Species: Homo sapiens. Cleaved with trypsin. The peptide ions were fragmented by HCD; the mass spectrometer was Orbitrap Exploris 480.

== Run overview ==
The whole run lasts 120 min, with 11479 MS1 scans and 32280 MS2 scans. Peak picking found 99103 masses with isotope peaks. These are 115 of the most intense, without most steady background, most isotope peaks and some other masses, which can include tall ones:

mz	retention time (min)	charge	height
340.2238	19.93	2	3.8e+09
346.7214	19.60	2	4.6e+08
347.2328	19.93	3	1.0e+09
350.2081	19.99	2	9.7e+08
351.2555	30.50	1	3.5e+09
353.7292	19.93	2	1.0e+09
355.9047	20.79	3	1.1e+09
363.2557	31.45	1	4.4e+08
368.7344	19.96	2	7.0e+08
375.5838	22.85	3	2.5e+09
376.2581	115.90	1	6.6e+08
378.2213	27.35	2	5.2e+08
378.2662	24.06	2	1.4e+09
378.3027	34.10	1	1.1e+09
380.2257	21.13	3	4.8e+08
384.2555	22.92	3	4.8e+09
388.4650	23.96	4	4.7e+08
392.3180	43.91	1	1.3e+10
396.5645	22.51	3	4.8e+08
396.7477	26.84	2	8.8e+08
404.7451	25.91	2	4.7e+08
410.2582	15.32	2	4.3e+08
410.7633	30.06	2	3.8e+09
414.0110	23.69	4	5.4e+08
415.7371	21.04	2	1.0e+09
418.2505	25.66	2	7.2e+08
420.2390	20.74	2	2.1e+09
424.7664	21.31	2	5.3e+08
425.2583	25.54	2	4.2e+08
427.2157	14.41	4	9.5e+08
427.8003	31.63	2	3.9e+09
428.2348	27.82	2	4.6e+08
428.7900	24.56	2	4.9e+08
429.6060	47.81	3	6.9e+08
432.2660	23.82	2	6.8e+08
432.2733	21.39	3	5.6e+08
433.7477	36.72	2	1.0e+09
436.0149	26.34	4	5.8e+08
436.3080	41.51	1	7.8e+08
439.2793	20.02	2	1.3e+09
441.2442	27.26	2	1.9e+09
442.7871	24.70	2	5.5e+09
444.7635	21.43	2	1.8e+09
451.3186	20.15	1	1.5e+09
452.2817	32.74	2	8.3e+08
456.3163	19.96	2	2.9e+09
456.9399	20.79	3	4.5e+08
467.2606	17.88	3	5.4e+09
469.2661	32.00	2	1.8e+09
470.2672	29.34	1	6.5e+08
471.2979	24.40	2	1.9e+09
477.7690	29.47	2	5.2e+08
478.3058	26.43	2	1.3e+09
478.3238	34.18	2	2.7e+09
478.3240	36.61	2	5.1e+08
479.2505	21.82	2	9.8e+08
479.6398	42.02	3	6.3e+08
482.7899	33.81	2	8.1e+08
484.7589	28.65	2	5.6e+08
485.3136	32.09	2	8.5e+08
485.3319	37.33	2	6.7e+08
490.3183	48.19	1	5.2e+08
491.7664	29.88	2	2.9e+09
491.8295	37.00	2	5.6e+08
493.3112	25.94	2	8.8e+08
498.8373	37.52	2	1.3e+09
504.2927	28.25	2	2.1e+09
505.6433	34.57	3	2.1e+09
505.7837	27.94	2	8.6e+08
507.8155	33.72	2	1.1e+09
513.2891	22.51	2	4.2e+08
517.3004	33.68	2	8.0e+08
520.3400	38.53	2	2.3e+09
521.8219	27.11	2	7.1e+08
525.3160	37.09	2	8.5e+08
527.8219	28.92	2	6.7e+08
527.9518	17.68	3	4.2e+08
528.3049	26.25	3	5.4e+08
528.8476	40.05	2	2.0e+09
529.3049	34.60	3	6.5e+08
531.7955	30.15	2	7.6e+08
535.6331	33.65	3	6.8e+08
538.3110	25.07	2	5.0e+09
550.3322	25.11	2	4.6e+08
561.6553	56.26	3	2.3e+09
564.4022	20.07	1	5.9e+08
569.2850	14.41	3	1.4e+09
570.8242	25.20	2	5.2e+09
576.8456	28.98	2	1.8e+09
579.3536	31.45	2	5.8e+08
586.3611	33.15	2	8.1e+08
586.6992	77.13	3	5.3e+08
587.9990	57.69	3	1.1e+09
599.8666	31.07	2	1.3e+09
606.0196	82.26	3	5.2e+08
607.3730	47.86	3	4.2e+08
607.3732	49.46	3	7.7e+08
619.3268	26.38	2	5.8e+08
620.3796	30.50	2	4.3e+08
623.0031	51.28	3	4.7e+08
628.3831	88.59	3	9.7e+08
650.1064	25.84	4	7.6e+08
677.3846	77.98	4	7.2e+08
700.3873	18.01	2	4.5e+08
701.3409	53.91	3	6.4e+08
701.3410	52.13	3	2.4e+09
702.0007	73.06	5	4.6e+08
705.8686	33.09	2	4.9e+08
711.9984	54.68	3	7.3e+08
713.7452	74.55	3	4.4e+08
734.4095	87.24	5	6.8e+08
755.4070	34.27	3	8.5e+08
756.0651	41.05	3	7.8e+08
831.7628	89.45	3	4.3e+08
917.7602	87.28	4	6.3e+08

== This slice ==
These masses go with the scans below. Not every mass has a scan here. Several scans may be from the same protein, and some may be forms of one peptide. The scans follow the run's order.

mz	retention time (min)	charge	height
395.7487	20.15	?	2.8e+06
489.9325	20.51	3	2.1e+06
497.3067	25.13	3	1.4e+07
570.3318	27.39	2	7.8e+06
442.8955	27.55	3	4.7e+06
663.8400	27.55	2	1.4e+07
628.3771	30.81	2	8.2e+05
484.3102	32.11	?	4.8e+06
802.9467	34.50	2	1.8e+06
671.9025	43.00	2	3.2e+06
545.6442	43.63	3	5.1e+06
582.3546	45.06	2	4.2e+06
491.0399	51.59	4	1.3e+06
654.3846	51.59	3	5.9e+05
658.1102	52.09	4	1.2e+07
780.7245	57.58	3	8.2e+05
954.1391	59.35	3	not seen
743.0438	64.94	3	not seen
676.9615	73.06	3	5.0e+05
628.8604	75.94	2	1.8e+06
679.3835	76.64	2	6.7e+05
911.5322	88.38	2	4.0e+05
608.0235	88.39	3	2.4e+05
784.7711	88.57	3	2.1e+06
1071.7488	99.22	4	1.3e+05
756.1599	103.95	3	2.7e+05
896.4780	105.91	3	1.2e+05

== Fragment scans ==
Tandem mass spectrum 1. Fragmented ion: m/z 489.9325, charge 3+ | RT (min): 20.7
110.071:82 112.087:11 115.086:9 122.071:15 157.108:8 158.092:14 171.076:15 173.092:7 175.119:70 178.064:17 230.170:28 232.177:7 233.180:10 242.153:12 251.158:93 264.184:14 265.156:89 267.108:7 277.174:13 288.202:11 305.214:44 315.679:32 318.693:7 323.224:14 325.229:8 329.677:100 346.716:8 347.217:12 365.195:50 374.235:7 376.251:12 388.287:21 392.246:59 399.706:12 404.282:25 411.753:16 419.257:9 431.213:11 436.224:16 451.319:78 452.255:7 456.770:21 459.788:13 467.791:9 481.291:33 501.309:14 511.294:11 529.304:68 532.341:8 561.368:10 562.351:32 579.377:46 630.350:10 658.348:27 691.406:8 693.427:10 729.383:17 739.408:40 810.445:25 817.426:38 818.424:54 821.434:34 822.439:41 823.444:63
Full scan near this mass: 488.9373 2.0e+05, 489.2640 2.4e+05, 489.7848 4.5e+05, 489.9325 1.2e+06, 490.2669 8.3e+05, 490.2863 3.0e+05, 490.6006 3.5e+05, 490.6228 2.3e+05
Interpreted peaks: y1 451.32 | y2 579.38 | y3 739.41 | y4 810.45 | b1 392.25 | b2 529.30 | b2++ 265.16 | b3 658.35 | b3++ 329.68 | b4 729.38 | b4++ 365.20 | y2-H2O 561.37 | y2-NH3 562.35 | b2-H2O 511.29 | a2 501.31 | a3 630.35 | internal HE 267.11 | immonium H 110.07 | intact tag 305.21
Proposed peptide: (tmtpro)-SHEAC(cam)QK(tmtpro)
Est. probability: 99%
Runners-up: none found
Protein: Coagulation factor XI (F11, P03951)

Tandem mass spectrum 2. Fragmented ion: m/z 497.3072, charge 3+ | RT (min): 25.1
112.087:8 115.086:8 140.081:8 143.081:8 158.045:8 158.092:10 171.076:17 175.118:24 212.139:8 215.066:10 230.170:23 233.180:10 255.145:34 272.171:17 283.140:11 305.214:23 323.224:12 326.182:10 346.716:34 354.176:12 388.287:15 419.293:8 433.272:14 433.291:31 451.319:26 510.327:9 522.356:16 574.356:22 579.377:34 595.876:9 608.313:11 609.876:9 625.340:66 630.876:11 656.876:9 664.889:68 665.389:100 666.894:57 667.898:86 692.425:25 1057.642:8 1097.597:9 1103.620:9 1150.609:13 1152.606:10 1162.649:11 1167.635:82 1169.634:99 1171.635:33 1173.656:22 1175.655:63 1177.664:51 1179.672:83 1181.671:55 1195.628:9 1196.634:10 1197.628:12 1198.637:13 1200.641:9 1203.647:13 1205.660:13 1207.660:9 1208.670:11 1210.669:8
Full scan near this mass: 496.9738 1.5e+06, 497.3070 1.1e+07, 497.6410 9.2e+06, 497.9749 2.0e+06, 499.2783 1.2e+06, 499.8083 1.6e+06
Interpreted peaks: y1 175.12 | y2 272.17 | y6 625.34 | y7 1057.64 | b1 433.27 | b2++ 433.29 | b4++ 510.33 | b5++ 574.36 | b6++ 609.88 | y1-NH3 158.09 | y2-NH3 255.15 | y3-NH3 326.18 | y6-NH3 608.31 | immonium R-NH3 112.09 | intact tag 305.21
Proposed peptide: (tmtpro)-QK(tmtpro)PGQAPR
Est. probability: 99%
Runners-up: none found
Protein: Immunoglobulin kappa variable 3-20 (IGKV3-20, P01619) (or a close relative)

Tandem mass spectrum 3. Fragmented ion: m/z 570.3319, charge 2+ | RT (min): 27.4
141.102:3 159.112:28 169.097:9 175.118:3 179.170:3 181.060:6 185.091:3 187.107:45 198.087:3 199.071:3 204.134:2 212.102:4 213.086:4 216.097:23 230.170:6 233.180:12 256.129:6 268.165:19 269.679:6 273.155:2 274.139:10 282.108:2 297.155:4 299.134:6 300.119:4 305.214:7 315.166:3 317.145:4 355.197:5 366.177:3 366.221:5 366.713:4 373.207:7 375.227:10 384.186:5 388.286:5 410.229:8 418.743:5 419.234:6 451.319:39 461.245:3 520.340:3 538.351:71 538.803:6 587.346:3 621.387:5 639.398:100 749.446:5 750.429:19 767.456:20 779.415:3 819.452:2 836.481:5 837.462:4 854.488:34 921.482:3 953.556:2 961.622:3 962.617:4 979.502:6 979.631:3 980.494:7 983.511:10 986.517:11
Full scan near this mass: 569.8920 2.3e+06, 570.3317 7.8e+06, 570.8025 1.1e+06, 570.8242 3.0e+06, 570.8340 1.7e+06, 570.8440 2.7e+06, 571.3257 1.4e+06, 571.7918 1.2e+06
Interpreted peaks: y1 451.32 | y2 538.35 | y3 639.40 | y4 767.46 | y5 854.49 | y6 953.56 | b2 187.11 | b4 373.21 | y2-H2O 520.34 | y3-H2O 621.39 | y4-H2O 749.45 | y4-NH3 750.43 | y4-H2O++ 375.23 | y5-H2O 836.48 | y5-NH3 837.46 | y5-H2O++ 418.74 | y5-NH3++ 419.23 | b2-H2O 169.10 | b3-H2O 268.17 | b4-H2O 355.20 | a2 159.11 | internal SQ-H2O 198.09 | internal SQ 216.10 | internal SVS-H2O 256.13 | internal SVS 274.14 | internal VSQ-H2O 297.16 | internal SQT-H2O 299.13 | internal VSQ 315.17 | internal SQT 317.15 | intact tag 305.21
Proposed peptide: VSVSQTSK(tmtpro)
Est. probability: 99%
Runners-up: none found
Protein: Coagulation factor IX (F9, P00740)

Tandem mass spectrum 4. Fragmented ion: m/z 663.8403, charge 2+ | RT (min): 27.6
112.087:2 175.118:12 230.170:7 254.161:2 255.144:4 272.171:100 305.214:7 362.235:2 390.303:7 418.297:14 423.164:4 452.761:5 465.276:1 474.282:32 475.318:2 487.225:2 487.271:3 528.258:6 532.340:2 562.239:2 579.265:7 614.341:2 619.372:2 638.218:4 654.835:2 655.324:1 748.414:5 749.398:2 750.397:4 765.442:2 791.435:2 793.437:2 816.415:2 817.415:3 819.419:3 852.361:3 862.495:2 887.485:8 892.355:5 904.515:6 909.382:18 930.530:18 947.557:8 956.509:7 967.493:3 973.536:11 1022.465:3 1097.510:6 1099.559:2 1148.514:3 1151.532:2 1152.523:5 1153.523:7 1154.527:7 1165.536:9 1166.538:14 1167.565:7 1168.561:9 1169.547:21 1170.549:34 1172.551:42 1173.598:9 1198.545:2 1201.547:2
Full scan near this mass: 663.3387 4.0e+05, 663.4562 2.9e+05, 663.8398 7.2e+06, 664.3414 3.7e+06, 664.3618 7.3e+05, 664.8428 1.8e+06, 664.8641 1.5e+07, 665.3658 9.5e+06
Interpreted peaks: y1 175.12 | y2 272.17 | y3 423.16 | y4 579.27 | y7 852.36 | y8 909.38 | b1 418.30 | b2 475.32 | b3 532.34 | b4 619.37 | b5 748.41 | b6 904.52 | b6++ 452.76 | b7++ 528.26 | y2-H2O 254.16 | y2-NH3 255.14 | y4-NH3 562.24 | y8-NH3 892.36 | b6-NH3 887.49 | a1 390.30 | precursor-H2O++ 654.84 | precursor-NH3++ 655.32 | immonium R-NH3 112.09 | intact tag 305.21
Proposed peptide: (tmtpro)-IGGSERC(triox)PR
Est. probability: 90%
Runners-up: none found
Protein: Cysteine and glycine-rich protein 1 (CSRP1, P21291)

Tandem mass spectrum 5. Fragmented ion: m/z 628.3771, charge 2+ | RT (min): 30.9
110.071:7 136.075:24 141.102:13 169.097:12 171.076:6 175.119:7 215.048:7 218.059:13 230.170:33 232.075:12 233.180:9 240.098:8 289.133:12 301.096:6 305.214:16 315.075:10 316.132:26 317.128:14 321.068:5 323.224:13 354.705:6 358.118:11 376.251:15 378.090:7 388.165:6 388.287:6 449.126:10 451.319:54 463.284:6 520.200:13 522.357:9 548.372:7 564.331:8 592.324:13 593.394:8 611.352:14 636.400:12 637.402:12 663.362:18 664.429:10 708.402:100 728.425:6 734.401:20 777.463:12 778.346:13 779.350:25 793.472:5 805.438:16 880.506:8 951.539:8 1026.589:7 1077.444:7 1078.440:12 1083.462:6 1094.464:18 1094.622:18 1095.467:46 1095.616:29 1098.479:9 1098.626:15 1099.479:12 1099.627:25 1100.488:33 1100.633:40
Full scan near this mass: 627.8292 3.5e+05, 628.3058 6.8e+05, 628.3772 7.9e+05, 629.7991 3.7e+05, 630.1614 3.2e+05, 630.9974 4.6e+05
Interpreted peaks: y1 451.32 | y2 522.36 | y3 593.39 | y4 664.43 | y5 793.47 | y6 880.51 | b1 376.25 | b2 463.28 | b3 592.32 | b4 663.36 | b5 734.40 | b6 805.44 | a3 564.33 | intact tag 305.21
Proposed peptide: (tmtpro)-ASEAAAK(tmtpro)
Est. probability: 99%
Runners-up: none found
Protein: AP2-associated protein kinase 1 (AAK1, Q2M2I8)

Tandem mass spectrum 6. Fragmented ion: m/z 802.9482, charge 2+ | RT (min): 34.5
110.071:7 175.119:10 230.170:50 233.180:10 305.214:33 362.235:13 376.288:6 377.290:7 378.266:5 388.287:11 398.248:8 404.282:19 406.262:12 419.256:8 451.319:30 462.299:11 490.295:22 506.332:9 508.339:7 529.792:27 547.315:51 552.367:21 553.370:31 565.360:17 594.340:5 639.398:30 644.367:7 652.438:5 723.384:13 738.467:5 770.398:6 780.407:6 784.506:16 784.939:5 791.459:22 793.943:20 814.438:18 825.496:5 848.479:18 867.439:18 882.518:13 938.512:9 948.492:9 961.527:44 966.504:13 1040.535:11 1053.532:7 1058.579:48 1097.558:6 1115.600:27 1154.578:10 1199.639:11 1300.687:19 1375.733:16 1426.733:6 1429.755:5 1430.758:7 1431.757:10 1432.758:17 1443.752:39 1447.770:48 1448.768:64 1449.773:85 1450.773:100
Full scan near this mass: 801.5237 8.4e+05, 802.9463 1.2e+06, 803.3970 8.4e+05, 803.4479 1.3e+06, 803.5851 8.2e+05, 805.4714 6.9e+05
Interpreted peaks: y1 451.32 | y2 552.37 | y3 639.40 | y4 738.47 | y5 825.50 | y6 882.52 | y9 1199.64 | b1 406.26 | b3 594.34 | b4 723.38 | b5 780.41 | b6 867.44 | b7 966.50 | b8 1053.53 | b9 1154.58 | b7-H2O 948.49 | a1 378.27 | a7 938.51 | precursor-H2O++ 793.94 | intact tag 305.21
Proposed peptide: (tmtpro)-TTSEGSVSTK(tmtpro)
Est. probability: 99%
Runners-up: none found
Protein: Raftlin (RFTN1, Q14699)

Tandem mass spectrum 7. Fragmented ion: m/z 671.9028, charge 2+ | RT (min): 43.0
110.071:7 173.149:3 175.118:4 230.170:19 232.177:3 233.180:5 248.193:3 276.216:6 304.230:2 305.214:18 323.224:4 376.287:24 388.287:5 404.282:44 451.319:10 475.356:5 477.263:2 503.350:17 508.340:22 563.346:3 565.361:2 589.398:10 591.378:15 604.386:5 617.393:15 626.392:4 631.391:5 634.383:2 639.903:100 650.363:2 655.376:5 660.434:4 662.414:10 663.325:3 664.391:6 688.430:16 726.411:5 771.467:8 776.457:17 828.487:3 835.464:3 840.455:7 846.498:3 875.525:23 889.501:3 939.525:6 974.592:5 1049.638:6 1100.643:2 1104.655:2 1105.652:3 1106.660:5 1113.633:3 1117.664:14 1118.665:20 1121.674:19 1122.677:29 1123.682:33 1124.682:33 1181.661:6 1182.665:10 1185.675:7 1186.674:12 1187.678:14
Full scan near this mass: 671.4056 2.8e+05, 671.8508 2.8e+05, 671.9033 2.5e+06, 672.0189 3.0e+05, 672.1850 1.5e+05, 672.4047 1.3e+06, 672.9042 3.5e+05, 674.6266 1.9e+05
Interpreted peaks: y1 451.32 | y2 508.34 | y3 655.38 | y4 726.41 | y5 840.46 | y6 939.53 | b1 404.28 | b2 503.35 | b3 617.39 | b4 688.43 | b5 835.46 | y3-CH4SO 591.38 | y4-CH4SO 662.41 | y5-CH4SO 776.46 | y6-CH4SO 875.53 | b5-CH4SO 771.47 | b6-CH4SO 828.49 | a1 376.29 | a2 475.36 | a3 589.40 | a4 660.43 | precursor-CH4SO++ 639.90 | intact tag 305.21
Proposed peptide: (tmtpro)-VVNAM(ox)GK(tmtpro)
Est. probability: 99%
Runners-up: none found
Protein: LIM and senescent cell antigen-like-containing domain protein 1 (LIMS1, P48059)

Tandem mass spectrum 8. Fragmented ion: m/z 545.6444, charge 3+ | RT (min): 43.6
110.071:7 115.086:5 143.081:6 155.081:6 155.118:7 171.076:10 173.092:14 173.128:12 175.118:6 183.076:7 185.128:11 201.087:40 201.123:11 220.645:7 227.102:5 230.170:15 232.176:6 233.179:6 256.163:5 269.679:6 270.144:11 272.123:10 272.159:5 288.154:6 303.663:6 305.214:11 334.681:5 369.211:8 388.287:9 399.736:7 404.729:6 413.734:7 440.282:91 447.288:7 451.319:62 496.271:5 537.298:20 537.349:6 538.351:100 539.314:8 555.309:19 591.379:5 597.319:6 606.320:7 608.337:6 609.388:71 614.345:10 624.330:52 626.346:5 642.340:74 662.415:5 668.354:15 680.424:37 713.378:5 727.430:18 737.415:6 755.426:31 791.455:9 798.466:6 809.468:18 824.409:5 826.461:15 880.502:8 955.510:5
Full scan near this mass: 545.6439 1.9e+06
Interpreted peaks: y1 451.32 | y2 538.35 | y2++ 269.68 | y3 609.39 | y4 680.42 | y5 809.47 | y6 880.50 | b2 555.31 | b3 642.34 | b4 755.43 | b5 826.46 | b6 955.51 | y3-H2O 591.38 | y4-H2O 662.42 | y5-H2O 791.46 | b2-H2O 537.30 | b3-H2O 624.33 | b4-H2O 737.42 | a1 440.28 | a3 614.35 | a4 727.43 | a5 798.47 | internal AA-CO 115.09 | internal AA 143.08 | internal AE-CO 173.09 | internal SL-CO 173.13 | internal AE-H2O 183.08 | internal LA 185.13 | internal AE 201.09 | internal SL 201.12 | internal SSL-H2O 270.14 | internal AEA 272.12 | internal SLA 272.16 | internal SSL 288.15 | intact tag 305.21
Proposed peptide: (tmtpro)-YSSLAEAASK(tmtpro)
Est. probability: 99%
Runners-up: none found
Protein: Carbonic anhydrase 1 (CA1, P00915)

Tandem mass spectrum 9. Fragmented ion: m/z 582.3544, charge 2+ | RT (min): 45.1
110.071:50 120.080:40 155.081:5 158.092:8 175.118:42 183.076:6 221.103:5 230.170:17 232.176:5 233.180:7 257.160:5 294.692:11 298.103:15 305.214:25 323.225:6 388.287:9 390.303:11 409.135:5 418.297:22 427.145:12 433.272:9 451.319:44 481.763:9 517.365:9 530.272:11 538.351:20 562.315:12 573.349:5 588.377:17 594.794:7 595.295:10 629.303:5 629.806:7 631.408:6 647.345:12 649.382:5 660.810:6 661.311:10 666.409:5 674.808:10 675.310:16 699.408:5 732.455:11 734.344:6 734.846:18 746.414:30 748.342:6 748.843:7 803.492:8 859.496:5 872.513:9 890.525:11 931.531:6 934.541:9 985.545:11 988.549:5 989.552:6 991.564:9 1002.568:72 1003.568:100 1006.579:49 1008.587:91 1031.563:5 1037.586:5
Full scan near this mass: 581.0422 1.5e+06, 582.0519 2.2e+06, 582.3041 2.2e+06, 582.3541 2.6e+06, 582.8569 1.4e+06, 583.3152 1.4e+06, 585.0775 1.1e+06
Interpreted peaks: y1 175.12 | y7 647.35 | y8 746.41 | b1 418.30 | b2 517.37 | b4 631.41 | b5 732.46 | b6 803.49 | b7 890.53 | y1-NH3 158.09 | y2-NH3 257.16 | b7-H2O 872.51 | a1 390.30 | precursor-H2O++ 573.35 | intact tag 305.21
Proposed peptide: (tmtpro)-IVGGTASVR
Est. probability: 99%
Runners-up: none found
Protein: Coagulation factor XI (F11, P03951)

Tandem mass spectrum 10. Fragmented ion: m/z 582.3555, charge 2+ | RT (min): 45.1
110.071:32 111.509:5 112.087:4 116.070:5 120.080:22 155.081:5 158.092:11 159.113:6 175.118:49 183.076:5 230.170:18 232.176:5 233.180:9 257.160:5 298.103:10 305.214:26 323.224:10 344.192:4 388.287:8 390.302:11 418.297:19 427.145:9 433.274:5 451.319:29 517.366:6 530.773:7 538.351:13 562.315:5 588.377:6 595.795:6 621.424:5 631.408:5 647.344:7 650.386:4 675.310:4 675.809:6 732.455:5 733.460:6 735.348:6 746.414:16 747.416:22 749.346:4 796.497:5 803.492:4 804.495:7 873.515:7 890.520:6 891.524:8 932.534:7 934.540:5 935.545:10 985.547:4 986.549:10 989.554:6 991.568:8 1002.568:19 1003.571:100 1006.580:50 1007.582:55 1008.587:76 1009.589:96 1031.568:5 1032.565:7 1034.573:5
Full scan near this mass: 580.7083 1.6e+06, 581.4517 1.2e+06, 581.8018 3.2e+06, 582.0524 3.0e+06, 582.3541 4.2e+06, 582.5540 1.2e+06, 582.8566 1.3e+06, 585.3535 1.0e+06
The same precursor as scan 9 and at about the same time. The peaks in common include that scan's b2, b4, b5, b6, b7, y1, y7 and y8.
Interpreted peaks: y1 175.12 | y7 647.34 | y8 746.41 | b1 418.30 | b2 517.37 | b4 631.41 | b5 732.46 | b6 803.49 | b7 890.52 | y1-NH3 158.09 | y2-NH3 257.16 | y3-NH3 344.19 | a1 390.30 | immonium R-NH3 112.09 | intact tag 305.21
Proposed peptide: (tmtpro)-IVGGTASVR
Est. probability: 99%
Runners-up: none found
Protein: Coagulation factor XI (F11, P03951)

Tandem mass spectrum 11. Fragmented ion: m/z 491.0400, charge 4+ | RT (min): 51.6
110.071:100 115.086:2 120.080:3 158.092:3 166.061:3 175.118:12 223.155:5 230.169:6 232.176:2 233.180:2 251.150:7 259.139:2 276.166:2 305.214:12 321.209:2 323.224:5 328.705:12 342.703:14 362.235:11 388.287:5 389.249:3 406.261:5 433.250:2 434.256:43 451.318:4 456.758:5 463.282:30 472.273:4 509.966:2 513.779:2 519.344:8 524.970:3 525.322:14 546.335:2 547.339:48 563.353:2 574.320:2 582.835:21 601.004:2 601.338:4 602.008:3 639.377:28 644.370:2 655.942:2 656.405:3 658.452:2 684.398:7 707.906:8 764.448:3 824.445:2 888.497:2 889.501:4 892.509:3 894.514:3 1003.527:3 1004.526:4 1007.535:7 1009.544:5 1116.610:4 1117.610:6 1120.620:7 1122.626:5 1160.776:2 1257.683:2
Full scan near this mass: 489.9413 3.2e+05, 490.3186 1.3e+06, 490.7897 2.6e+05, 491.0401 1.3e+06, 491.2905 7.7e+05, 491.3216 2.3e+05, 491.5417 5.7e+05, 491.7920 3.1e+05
Interpreted peaks: y1 175.12 | y2 276.17 | y3 389.25 | y6++ 525.32 | y7++ 582.84 | y8++ 639.38 | y9++ 707.91 | y9+++ 472.27 | y10++ 764.45 | y10+++ 509.97 | b1 434.26 | b2 547.34 | b3 684.40 | b3++ 342.70 | b5++ 456.76 | b6++ 513.78 | b8+++ 524.97 | y1-NH3 158.09 | y2-NH3 259.14 | y7-NH3++ 574.32 | a1 406.26 | a2 519.34 | a3 656.41 | internal LH-CO 223.16 | internal LH 251.15 | immonium H 110.07 | intact tag 305.21
Proposed peptide: (tmtpro)-ELHLDNNK(tmtpro)LTR
Est. probability: 99%
Runners-up: none found
Protein: Decorin (DCN, P07585)

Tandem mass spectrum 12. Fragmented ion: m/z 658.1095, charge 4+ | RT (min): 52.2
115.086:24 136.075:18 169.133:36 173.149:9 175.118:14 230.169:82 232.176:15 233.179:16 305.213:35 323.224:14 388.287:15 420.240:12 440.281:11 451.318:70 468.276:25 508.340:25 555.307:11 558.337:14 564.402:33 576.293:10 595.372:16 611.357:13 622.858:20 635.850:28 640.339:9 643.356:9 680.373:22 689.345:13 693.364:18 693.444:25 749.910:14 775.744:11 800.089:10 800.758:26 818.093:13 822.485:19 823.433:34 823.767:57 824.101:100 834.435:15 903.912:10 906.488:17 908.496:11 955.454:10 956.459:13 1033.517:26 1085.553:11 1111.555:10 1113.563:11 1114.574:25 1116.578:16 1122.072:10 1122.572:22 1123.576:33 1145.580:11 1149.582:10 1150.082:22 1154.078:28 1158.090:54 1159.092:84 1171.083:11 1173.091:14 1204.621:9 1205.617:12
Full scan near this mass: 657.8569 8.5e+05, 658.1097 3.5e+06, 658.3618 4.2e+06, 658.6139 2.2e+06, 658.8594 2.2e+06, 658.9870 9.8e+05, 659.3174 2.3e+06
Interpreted peaks: y1 451.32 | y2 564.40 | y3 693.44 | y4 822.49 | y7++ 635.85 | y8++ 693.36 | b1 468.28 | b2 555.31 | b4++ 558.34 | b5++ 622.86 | b6++ 680.37 | b11++ 1033.52 | b11+++ 689.35 | b7-NH3++ 749.91 | a1 440.28 | immonium Y 136.08 | intact tag 305.21
Proposed peptide: (tmtpro)-YSQK(tmtpro)EDRYEEEIK(tmtpro)
Est. probability: 99%
Runners-up: none found
Protein: Tropomyosin alpha-1 chain (TPM1, P09493)

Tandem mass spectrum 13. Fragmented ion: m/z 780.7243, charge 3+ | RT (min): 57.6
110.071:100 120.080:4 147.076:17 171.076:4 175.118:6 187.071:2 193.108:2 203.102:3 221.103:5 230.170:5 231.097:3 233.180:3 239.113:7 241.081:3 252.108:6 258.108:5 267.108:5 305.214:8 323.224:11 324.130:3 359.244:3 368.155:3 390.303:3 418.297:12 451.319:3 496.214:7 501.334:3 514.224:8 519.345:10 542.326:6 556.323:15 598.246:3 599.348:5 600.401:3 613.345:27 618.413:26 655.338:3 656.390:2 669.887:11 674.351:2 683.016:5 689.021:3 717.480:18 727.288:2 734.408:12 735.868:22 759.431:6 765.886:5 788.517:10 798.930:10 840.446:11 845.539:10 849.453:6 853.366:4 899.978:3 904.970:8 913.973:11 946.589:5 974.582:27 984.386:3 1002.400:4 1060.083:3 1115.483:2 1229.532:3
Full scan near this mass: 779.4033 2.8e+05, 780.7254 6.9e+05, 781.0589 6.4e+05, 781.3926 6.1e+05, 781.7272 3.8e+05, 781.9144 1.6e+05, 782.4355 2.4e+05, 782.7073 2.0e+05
Interpreted peaks: y1 147.08 | y4 514.22 | y8 1002.40 | y9 1115.48 | y10 1229.53 | b1 418.30 | b2 519.35 | b3 618.41 | b4 717.48 | b5 788.52 | b6 845.54 | b7 974.58 | b8++ 556.32 | b9++ 613.35 | b10++ 669.89 | b11++ 734.41 | b12++ 798.93 | b13++ 849.45 | b14++ 913.97 | y2-H2O 258.11 | y4-H2O 496.21 | y6-NH3 727.29 | y8-H2O 984.39 | y15-NH3++ 853.37 | b2-H2O 501.33 | b3-H2O 600.40 | b13-H2O++ 840.45 | b14-H2O++ 904.97 | a1 390.30 | a7 946.59 | internal GE 187.07 | internal ET-CO 203.10 | internal HT-H2O 221.10 | internal ET 231.10 | internal HT 239.11 | internal HN 252.11 | internal EH 267.11 | internal GEH 324.13 | internal TEH 368.16 | immonium H 110.07 | intact tag 305.21
Proposed peptide: (tmtpro)-ITVVAGEHNIEETEHTEQ
Est. probability: 99%
Runners-up: none found
Protein: Coagulation factor IX (F9, P00740)

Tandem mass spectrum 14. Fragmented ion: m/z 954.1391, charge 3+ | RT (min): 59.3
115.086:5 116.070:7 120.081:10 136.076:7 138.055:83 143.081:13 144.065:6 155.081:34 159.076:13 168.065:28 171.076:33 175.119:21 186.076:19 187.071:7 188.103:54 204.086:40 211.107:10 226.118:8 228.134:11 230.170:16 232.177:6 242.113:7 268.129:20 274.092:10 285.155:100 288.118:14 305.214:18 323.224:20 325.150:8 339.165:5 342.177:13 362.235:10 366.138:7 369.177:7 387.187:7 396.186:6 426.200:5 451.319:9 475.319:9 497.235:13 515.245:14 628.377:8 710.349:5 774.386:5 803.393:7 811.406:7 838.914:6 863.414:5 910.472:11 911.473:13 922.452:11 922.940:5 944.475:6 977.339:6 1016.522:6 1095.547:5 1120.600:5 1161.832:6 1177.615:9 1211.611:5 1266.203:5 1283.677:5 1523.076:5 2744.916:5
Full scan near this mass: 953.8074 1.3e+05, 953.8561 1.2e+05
Interpreted peaks: none
Proposed peptide: unknown

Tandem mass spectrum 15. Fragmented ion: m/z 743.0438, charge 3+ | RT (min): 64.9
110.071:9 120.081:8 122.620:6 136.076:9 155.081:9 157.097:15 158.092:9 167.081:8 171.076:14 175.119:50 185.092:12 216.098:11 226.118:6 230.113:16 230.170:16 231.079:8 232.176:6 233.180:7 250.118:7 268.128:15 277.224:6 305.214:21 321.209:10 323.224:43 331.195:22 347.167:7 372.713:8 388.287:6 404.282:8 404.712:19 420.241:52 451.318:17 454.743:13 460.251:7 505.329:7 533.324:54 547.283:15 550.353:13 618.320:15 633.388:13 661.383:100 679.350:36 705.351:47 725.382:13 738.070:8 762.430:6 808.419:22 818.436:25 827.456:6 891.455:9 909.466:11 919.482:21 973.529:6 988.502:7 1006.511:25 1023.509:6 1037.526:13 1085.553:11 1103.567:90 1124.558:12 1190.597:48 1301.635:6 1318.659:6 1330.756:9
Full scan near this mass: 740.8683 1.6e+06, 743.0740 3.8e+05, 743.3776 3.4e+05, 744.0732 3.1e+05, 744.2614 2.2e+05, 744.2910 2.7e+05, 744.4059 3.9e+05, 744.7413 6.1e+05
Interpreted peaks: y1 175.12 | y3 347.17 | y4 460.25 | y5 547.28 | y6 618.32 | y7 705.35 | y8 818.44 | y12 1190.60 | y13 1318.66 | b1 420.24 | b2 533.32 | b3 661.38 | b4 808.42 | b5 909.47 | b6 1037.53 | y1-NH3 158.09 | y13-NH3 1301.64 | b5-H2O 891.46 | b6-CH4SO 973.53 | a2 505.33 | a3 633.39 | internal PS-CO 157.10 | internal PS-H2O 167.08 | internal PS 185.09 | internal TQ 230.11 | intact tag 305.21
Proposed peptide: (tmtpro)-DIQM(ox)TQTPSSLSASLGDR
Est. probability: 99%
Runners-up: none found

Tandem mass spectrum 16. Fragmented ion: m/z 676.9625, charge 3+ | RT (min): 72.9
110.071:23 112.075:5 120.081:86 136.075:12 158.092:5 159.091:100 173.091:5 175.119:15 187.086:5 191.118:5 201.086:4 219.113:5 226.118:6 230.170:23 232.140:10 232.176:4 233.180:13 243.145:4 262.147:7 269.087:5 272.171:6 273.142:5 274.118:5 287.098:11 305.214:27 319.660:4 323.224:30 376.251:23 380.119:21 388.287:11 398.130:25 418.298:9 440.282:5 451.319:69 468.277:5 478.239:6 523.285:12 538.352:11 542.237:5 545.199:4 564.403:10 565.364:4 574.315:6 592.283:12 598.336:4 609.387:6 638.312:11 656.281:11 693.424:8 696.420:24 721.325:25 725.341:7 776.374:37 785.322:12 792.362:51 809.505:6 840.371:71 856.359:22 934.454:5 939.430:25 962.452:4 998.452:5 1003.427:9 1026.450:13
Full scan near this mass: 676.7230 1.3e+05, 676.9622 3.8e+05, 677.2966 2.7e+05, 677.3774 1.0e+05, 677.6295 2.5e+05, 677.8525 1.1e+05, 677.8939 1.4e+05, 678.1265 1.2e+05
Interpreted peaks: y1 175.12 | y2 232.14 | y4 542.24 | y5 656.28 | y6 785.32 | y7 856.36 | y8 1003.43 | b1 376.25 | b2 523.29 | b3 638.31 | b4 725.34 | b5 840.37 | b6 1026.45 | y1-NH3 158.09 | y4-CH4SO 478.24 | y5-CH4SO 592.28 | y6-CH4SO 721.33 | y7-CH4SO 792.36 | y8-CH4SO 939.43 | b3-CH4SO 574.32 | b5-CH4SO 776.37 | b6-CH4SO 962.45 | a6 998.45 | internal AE-CO 173.09 | internal FA-CO 191.12 | internal AE 201.09 | internal FA 219.11 | immonium F 120.08 | immonium Y 136.08 | immonium W 159.09 | intact tag 305.21
Proposed peptide: (tmtpro)-AM(ox)DSDWFAENYM(ox)GR
Est. probability: 99%
Runners-up: none found
Protein: Trifunctional enzyme subunit beta, mitochondrial (HADHB, P55084)

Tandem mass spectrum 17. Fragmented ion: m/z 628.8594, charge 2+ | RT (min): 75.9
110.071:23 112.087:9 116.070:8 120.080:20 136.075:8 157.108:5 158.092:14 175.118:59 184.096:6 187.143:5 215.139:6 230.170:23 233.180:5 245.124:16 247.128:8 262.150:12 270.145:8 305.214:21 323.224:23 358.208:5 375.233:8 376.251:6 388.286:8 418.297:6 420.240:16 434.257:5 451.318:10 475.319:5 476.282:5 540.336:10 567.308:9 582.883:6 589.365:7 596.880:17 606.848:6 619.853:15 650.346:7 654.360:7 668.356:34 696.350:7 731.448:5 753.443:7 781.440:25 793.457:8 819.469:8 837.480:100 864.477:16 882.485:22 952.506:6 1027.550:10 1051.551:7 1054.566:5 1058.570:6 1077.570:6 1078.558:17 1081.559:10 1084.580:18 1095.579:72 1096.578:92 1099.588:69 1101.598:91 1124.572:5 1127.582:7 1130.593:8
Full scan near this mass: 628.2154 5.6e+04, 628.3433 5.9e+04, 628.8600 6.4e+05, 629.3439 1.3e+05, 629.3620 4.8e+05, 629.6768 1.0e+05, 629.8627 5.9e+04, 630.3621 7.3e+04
Interpreted peaks: y1 175.12 | y2 262.15 | y3 375.23 | y4 476.28 | y5 589.37 | y7 837.48 | b1 420.24 | b2 567.31 | b3 668.36 | b4 781.44 | b5 882.49 | y1-H2O 157.11 | y1-NH3 158.09 | y2-NH3 245.12 | y3-NH3 358.21 | y7-H2O 819.47 | b3-H2O 650.35 | b5-H2O 864.48 | a4 753.44 | precursor-H2O++ 619.85 | immonium R-NH3 112.09 | immonium F 120.08 | intact tag 305.21
Proposed peptide: (tmtpro)-DFTLTISR
Est. probability: 99%
Runners-up: none found
Protein: Immunoglobulin kappa variable 3-20 (IGKV3-20, P01619) (or a close relative)

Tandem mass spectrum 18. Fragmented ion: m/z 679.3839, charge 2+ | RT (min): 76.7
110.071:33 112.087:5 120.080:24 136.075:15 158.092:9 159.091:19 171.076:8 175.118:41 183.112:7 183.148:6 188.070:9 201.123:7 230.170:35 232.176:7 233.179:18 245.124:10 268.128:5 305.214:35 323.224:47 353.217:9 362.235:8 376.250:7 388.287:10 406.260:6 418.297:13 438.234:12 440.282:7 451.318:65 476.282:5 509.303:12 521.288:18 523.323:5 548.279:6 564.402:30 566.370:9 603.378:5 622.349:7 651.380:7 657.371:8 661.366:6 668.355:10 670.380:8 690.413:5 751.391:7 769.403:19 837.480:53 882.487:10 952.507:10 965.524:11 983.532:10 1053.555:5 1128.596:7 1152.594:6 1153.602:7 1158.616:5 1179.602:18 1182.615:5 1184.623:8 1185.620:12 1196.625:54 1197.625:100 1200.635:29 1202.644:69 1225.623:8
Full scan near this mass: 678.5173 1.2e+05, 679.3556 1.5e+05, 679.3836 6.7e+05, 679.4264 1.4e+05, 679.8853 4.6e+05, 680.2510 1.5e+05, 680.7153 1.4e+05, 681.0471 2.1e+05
Relative to scan 17, this peptide measures about 101.05 Da heavier. Shared peaks include scan 17's y1, y4 and y7. Moved by the same mass: that scan's b1 to 521.29 (b2 here), b2 to 668.36 (b3 here), b3 to 769.40 (b4 here), b4 to 882.49 (b5 here), b5 to 983.53 (b6 here).
Interpreted peaks: y1 175.12 | y4 476.28 | y6 690.41 | y7 837.48 | y8 952.51 | b1 406.26 | b2 521.29 | b3 668.36 | b4 769.40 | b5 882.49 | b6 983.53 | y1-NH3 158.09 | y2-NH3 245.12 | b4-H2O 751.39 | b6-H2O 965.52 | precursor-H2O++ 670.38 | immonium R-NH3 112.09 | immonium F 120.08 | intact tag 305.21
Proposed peptide: (tmtpro)-TDFTLTISR
Est. probability: 99%
Runners-up: none found
Protein: Immunoglobulin kappa variable 3-20 (IGKV3-20, P01619) (or a close relative)

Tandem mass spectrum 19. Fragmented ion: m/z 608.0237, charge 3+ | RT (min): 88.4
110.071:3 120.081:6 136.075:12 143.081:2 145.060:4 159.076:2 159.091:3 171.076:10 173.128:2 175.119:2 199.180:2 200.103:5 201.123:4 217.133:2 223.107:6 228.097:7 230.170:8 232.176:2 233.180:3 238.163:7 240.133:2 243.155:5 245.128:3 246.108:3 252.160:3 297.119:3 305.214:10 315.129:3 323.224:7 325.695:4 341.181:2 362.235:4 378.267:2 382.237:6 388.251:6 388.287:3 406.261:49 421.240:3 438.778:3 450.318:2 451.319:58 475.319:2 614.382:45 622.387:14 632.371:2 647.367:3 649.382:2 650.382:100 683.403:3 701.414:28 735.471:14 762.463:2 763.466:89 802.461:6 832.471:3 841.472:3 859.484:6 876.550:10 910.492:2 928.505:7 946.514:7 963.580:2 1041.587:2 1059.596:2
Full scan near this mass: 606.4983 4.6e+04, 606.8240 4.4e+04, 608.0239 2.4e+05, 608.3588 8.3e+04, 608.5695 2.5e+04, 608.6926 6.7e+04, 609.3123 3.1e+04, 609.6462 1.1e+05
Interpreted peaks: y1 451.32 | y2 614.38 | y3 701.41 | y4 802.46 | y5 859.48 | y6 946.51 | y7 1059.60 | b1 406.26 | b3 650.38 | b4 763.47 | b5 876.55 | b6 963.58 | y3-H2O 683.40 | y5-H2O 841.47 | y5-H2O++ 421.24 | y6-H2O 928.51 | y7-H2O 1041.59 | b3-H2O 632.37 | a1 378.27 | a2 475.32 | a3 622.39 | a4 735.47 | internal SG 145.06 | internal GT 159.08 | internal LS-CO 173.13 | internal LS 201.12 | internal PF-CO 217.13 | internal SGT-H2O 228.10 | internal PF 245.13 | internal SGT 246.11 | immonium F 120.08 | immonium Y 136.08 | intact tag 305.21
Proposed peptide: (tmtpro)-TPFLLSGTSYK(tmtpro)
Est. probability: 99%
Runners-up: none found
Protein: Trifunctional enzyme subunit beta, mitochondrial (HADHB, P55084)

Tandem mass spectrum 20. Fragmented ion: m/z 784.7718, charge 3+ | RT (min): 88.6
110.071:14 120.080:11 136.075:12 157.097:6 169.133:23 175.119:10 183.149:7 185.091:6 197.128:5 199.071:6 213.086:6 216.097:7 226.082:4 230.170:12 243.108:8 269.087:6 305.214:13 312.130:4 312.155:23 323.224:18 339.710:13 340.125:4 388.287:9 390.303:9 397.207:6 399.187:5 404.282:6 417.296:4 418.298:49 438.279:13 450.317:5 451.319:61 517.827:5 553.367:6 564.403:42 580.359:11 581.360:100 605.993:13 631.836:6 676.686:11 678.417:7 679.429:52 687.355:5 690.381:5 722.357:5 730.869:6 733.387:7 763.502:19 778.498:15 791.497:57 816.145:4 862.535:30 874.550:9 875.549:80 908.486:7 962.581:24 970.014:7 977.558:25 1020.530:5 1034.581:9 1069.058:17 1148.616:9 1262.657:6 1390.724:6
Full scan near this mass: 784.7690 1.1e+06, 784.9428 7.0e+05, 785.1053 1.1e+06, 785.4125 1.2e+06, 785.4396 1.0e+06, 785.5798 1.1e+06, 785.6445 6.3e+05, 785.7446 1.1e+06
Interpreted peaks: y1 451.32 | y2 564.40 | y3 679.43 | y4 778.50 | y5 875.55 | y5++ 438.28 | y6 962.58 | b1 418.30 | b2 581.36 | b3 678.42 | b4 791.50 | b5 862.54 | b6 977.56 | b7 1034.58 | b8 1148.62 | b9 1262.66 | b10 1390.72 | a1 390.30 | a2 553.37 | a4 763.50 | internal SP-CO 157.10 | internal PV-CO 169.13 | internal SP 185.09 | internal PV 197.13 | internal QS 216.10 | internal NQ 243.11 | internal PVD 312.16 | internal PIAN(deam) 397.21 | internal SPVD 399.19 | immonium Y 136.08 | intact tag 305.21
Proposed peptide: (tmtpro)-LYPIAN(deam)GNNQSPVDIK(tmtpro)
Est. probability: 99%
Runners-up: none found
Protein: Carbonic anhydrase 1 (CA1, P00915)

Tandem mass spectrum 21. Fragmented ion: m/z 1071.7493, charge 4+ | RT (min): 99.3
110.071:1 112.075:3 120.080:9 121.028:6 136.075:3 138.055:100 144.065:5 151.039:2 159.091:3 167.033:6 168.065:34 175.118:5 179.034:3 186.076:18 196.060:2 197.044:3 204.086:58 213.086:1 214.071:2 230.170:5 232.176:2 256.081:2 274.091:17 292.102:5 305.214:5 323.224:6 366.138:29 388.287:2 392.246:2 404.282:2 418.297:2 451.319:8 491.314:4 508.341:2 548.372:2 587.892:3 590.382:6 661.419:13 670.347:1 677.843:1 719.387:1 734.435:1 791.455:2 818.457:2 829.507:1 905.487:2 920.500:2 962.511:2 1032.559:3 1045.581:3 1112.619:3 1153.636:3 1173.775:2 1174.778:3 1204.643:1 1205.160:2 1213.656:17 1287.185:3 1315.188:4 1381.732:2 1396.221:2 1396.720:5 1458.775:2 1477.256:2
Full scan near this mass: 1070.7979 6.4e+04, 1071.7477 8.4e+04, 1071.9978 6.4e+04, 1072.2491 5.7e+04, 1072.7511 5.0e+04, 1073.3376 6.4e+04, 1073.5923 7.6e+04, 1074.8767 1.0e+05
Interpreted peaks: y1 175.12 | b1 392.25 | b2 491.31 | b3 590.38 | b4 661.42 | b6 829.51 | b8 1045.58 | oxonium HexNAc fragment 138.06 | oxonium HexNAc fragment 144.07 | oxonium HexNAc-2H2O 168.07 | oxonium HexNAc-H2O 186.08 | oxonium HexNAc 204.09 | oxonium NeuAc-H2O 274.09 | oxonium NeuAc 292.10 | oxonium HexHexNAc 366.14 | Y1++ 1213.66 | Y2++ 1315.19 | Y3++ 1396.22 | Y4++ 1477.26 | immonium F 120.08 | intact tag 305.21 | Y3++ isotope 1396.72
Proposed peptide: (tmtpro)-SVVAPATDGGLN(HexNAc4Hex5Fuc1NeuAc1)LTSTFLR as its M+1 isotope
Est. probability: 90%
Runners-up: none found
Protein: Prostaglandin-H2 D-isomerase (PTGDS, P41222)

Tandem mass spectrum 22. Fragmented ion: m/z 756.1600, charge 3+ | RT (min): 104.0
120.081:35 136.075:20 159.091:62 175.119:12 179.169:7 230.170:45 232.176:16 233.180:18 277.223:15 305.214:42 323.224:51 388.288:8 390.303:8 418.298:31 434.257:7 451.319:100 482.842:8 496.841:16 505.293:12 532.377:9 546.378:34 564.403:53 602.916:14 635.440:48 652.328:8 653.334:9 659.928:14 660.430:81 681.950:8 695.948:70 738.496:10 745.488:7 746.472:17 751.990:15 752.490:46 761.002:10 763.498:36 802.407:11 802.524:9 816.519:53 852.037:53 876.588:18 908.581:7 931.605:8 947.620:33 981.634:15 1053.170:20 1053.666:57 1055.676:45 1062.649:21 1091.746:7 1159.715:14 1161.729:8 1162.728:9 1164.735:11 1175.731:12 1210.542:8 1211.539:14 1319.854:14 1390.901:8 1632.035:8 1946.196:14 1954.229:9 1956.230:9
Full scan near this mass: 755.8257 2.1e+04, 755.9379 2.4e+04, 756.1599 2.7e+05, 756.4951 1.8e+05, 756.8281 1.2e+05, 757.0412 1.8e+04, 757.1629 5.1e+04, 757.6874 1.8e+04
Interpreted peaks: none
Proposed peptide: none found

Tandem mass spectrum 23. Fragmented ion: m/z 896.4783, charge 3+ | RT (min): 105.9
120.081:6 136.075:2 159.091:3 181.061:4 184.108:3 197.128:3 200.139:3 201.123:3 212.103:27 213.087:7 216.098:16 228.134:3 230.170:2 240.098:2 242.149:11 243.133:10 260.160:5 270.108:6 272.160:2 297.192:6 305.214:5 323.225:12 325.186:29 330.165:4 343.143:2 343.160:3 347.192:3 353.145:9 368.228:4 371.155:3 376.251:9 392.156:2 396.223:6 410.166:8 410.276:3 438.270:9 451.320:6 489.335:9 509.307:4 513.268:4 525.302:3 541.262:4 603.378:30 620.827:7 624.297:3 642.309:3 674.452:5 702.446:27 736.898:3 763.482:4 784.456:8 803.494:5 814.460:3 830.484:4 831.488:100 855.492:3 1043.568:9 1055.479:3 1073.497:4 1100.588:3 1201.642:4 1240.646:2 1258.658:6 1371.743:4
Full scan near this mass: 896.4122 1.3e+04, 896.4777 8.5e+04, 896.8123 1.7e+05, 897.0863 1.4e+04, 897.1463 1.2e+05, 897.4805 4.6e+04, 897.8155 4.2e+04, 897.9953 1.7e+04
Interpreted peaks: y2 260.16 | y3 347.19 | y7 784.46 | y8 855.49 | b1 376.25 | b2 489.34 | b3 603.38 | b4 702.45 | b5 831.49 | b7 1043.57 | b8 1100.59 | b9 1201.64 | b10 1258.66 | b11 1371.74 | y2-H2O 242.15 | y2-NH3 243.13 | y3-NH3 330.17 | b5-NH3 814.46 | b10-H2O 1240.65 | a4 674.45 | a5 803.49 | internal PN-CO 184.11 | internal LN-CO 200.14 | internal SL 201.12 | internal PN 212.10 | internal PD 213.09 | internal SQ 216.10 | internal LN 228.13 | internal PDG 270.11 | internal TGL 272.16 | internal PNI 325.19 | internal NVE 343.16 | internal PDGT 371.16 | internal LAPN 396.22 | internal PNII 438.27 | internal PNIIS 525.30 | internal PDGTGL 541.26 | intact tag 305.21
Proposed peptide: (tmtpro)-ALNVEPDGTGLTC(cam)SLAPNIISQL
Est. probability: 99%
Runners-up: none found
Protein: Peroxiredoxin-5, mitochondrial (PRDX5, P30044)

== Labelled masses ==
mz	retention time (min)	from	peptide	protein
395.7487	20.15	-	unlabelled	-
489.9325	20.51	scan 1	(tmtpro)-SHEAC(cam)QK(tmtpro)	F11
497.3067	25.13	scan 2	(tmtpro)-QK(tmtpro)PGQAPR	IGKV3-20 (or a close relative)
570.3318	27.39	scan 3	VSVSQTSK(tmtpro)	F9
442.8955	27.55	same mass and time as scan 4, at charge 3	(tmtpro)-IGGSERC(triox)PR	CSRP1
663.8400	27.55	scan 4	(tmtpro)-IGGSERC(triox)PR	CSRP1
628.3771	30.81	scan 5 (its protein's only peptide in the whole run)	(tmtpro)-ASEAAAK(tmtpro)	AAK1 (rests on one peptide)
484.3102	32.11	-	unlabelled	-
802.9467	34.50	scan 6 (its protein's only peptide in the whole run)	(tmtpro)-TTSEGSVSTK(tmtpro)	RFTN1 (rests on one peptide)
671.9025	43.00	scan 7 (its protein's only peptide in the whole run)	(tmtpro)-VVNAM(ox)GK(tmtpro)	LIMS1 (rests on one peptide)
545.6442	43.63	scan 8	(tmtpro)-YSSLAEAASK(tmtpro)	CA1
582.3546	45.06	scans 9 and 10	(tmtpro)-IVGGTASVR	F11
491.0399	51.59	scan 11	(tmtpro)-ELHLDNNK(tmtpro)LTR	DCN
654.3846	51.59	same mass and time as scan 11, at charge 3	(tmtpro)-ELHLDNNK(tmtpro)LTR	DCN
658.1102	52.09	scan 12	(tmtpro)-YSQK(tmtpro)EDRYEEEIK(tmtpro)	TPM1
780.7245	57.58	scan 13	(tmtpro)-ITVVAGEHNIEETEHTEQ	F9
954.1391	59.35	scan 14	unlabelled	-
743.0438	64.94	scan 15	(tmtpro)-DIQM(ox)TQTPSSLSASLGDR	-
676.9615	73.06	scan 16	(tmtpro)-AM(ox)DSDWFAENYM(ox)GR	HADHB
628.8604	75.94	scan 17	(tmtpro)-DFTLTISR	IGKV3-20 (or a close relative)
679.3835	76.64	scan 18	(tmtpro)-TDFTLTISR	IGKV3-20 (or a close relative)
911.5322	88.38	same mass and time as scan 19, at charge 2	(tmtpro)-TPFLLSGTSYK(tmtpro)	HADHB
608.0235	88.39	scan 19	(tmtpro)-TPFLLSGTSYK(tmtpro)	HADHB
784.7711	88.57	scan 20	(tmtpro)-LYPIAN(deam)GNNQSPVDIK(tmtpro)	CA1
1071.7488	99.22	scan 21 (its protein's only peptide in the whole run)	(tmtpro)-SVVAPATDGGLN(HexNAc4Hex5Fuc1NeuAc1)LTSTFLR as its M+1 isotope	PTGDS (rests on one peptide)
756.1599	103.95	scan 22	unlabelled	-
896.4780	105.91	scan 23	(tmtpro)-ALNVEPDGTGLTC(cam)SLAPNIISQL	PRDX5

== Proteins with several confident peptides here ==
- Scans 1, 9 and 10: 2 peptides of Coagulation factor XI (F11, P03951). These scans cover residues 313-319 and 388-396 of its 625 residues.
- Scans 2, 17 and 18: 3 peptides of Immunoglobulin kappa variable 3-20 (IGKV3-20, P01619). These scans cover residues 59-66 and 90-98 of its 116 residues. Each could also come from a close relative.
- Scans 3 and 13: 2 peptides of Coagulation factor IX (F9, P00740). These scans cover residues 181-188 and 275-292 of its 461 residues.
- Scans 8 and 20: 2 peptides of Carbonic anhydrase 1 (CA1, P00915). These scans cover residues 20-35 and 129-138 of its 261 residues.
- Scans 16 and 19: 2 peptides of Trifunctional enzyme subunit beta, mitochondrial (HADHB, P55084). These scans cover residues 62-72 and 392-405 of its 474 residues.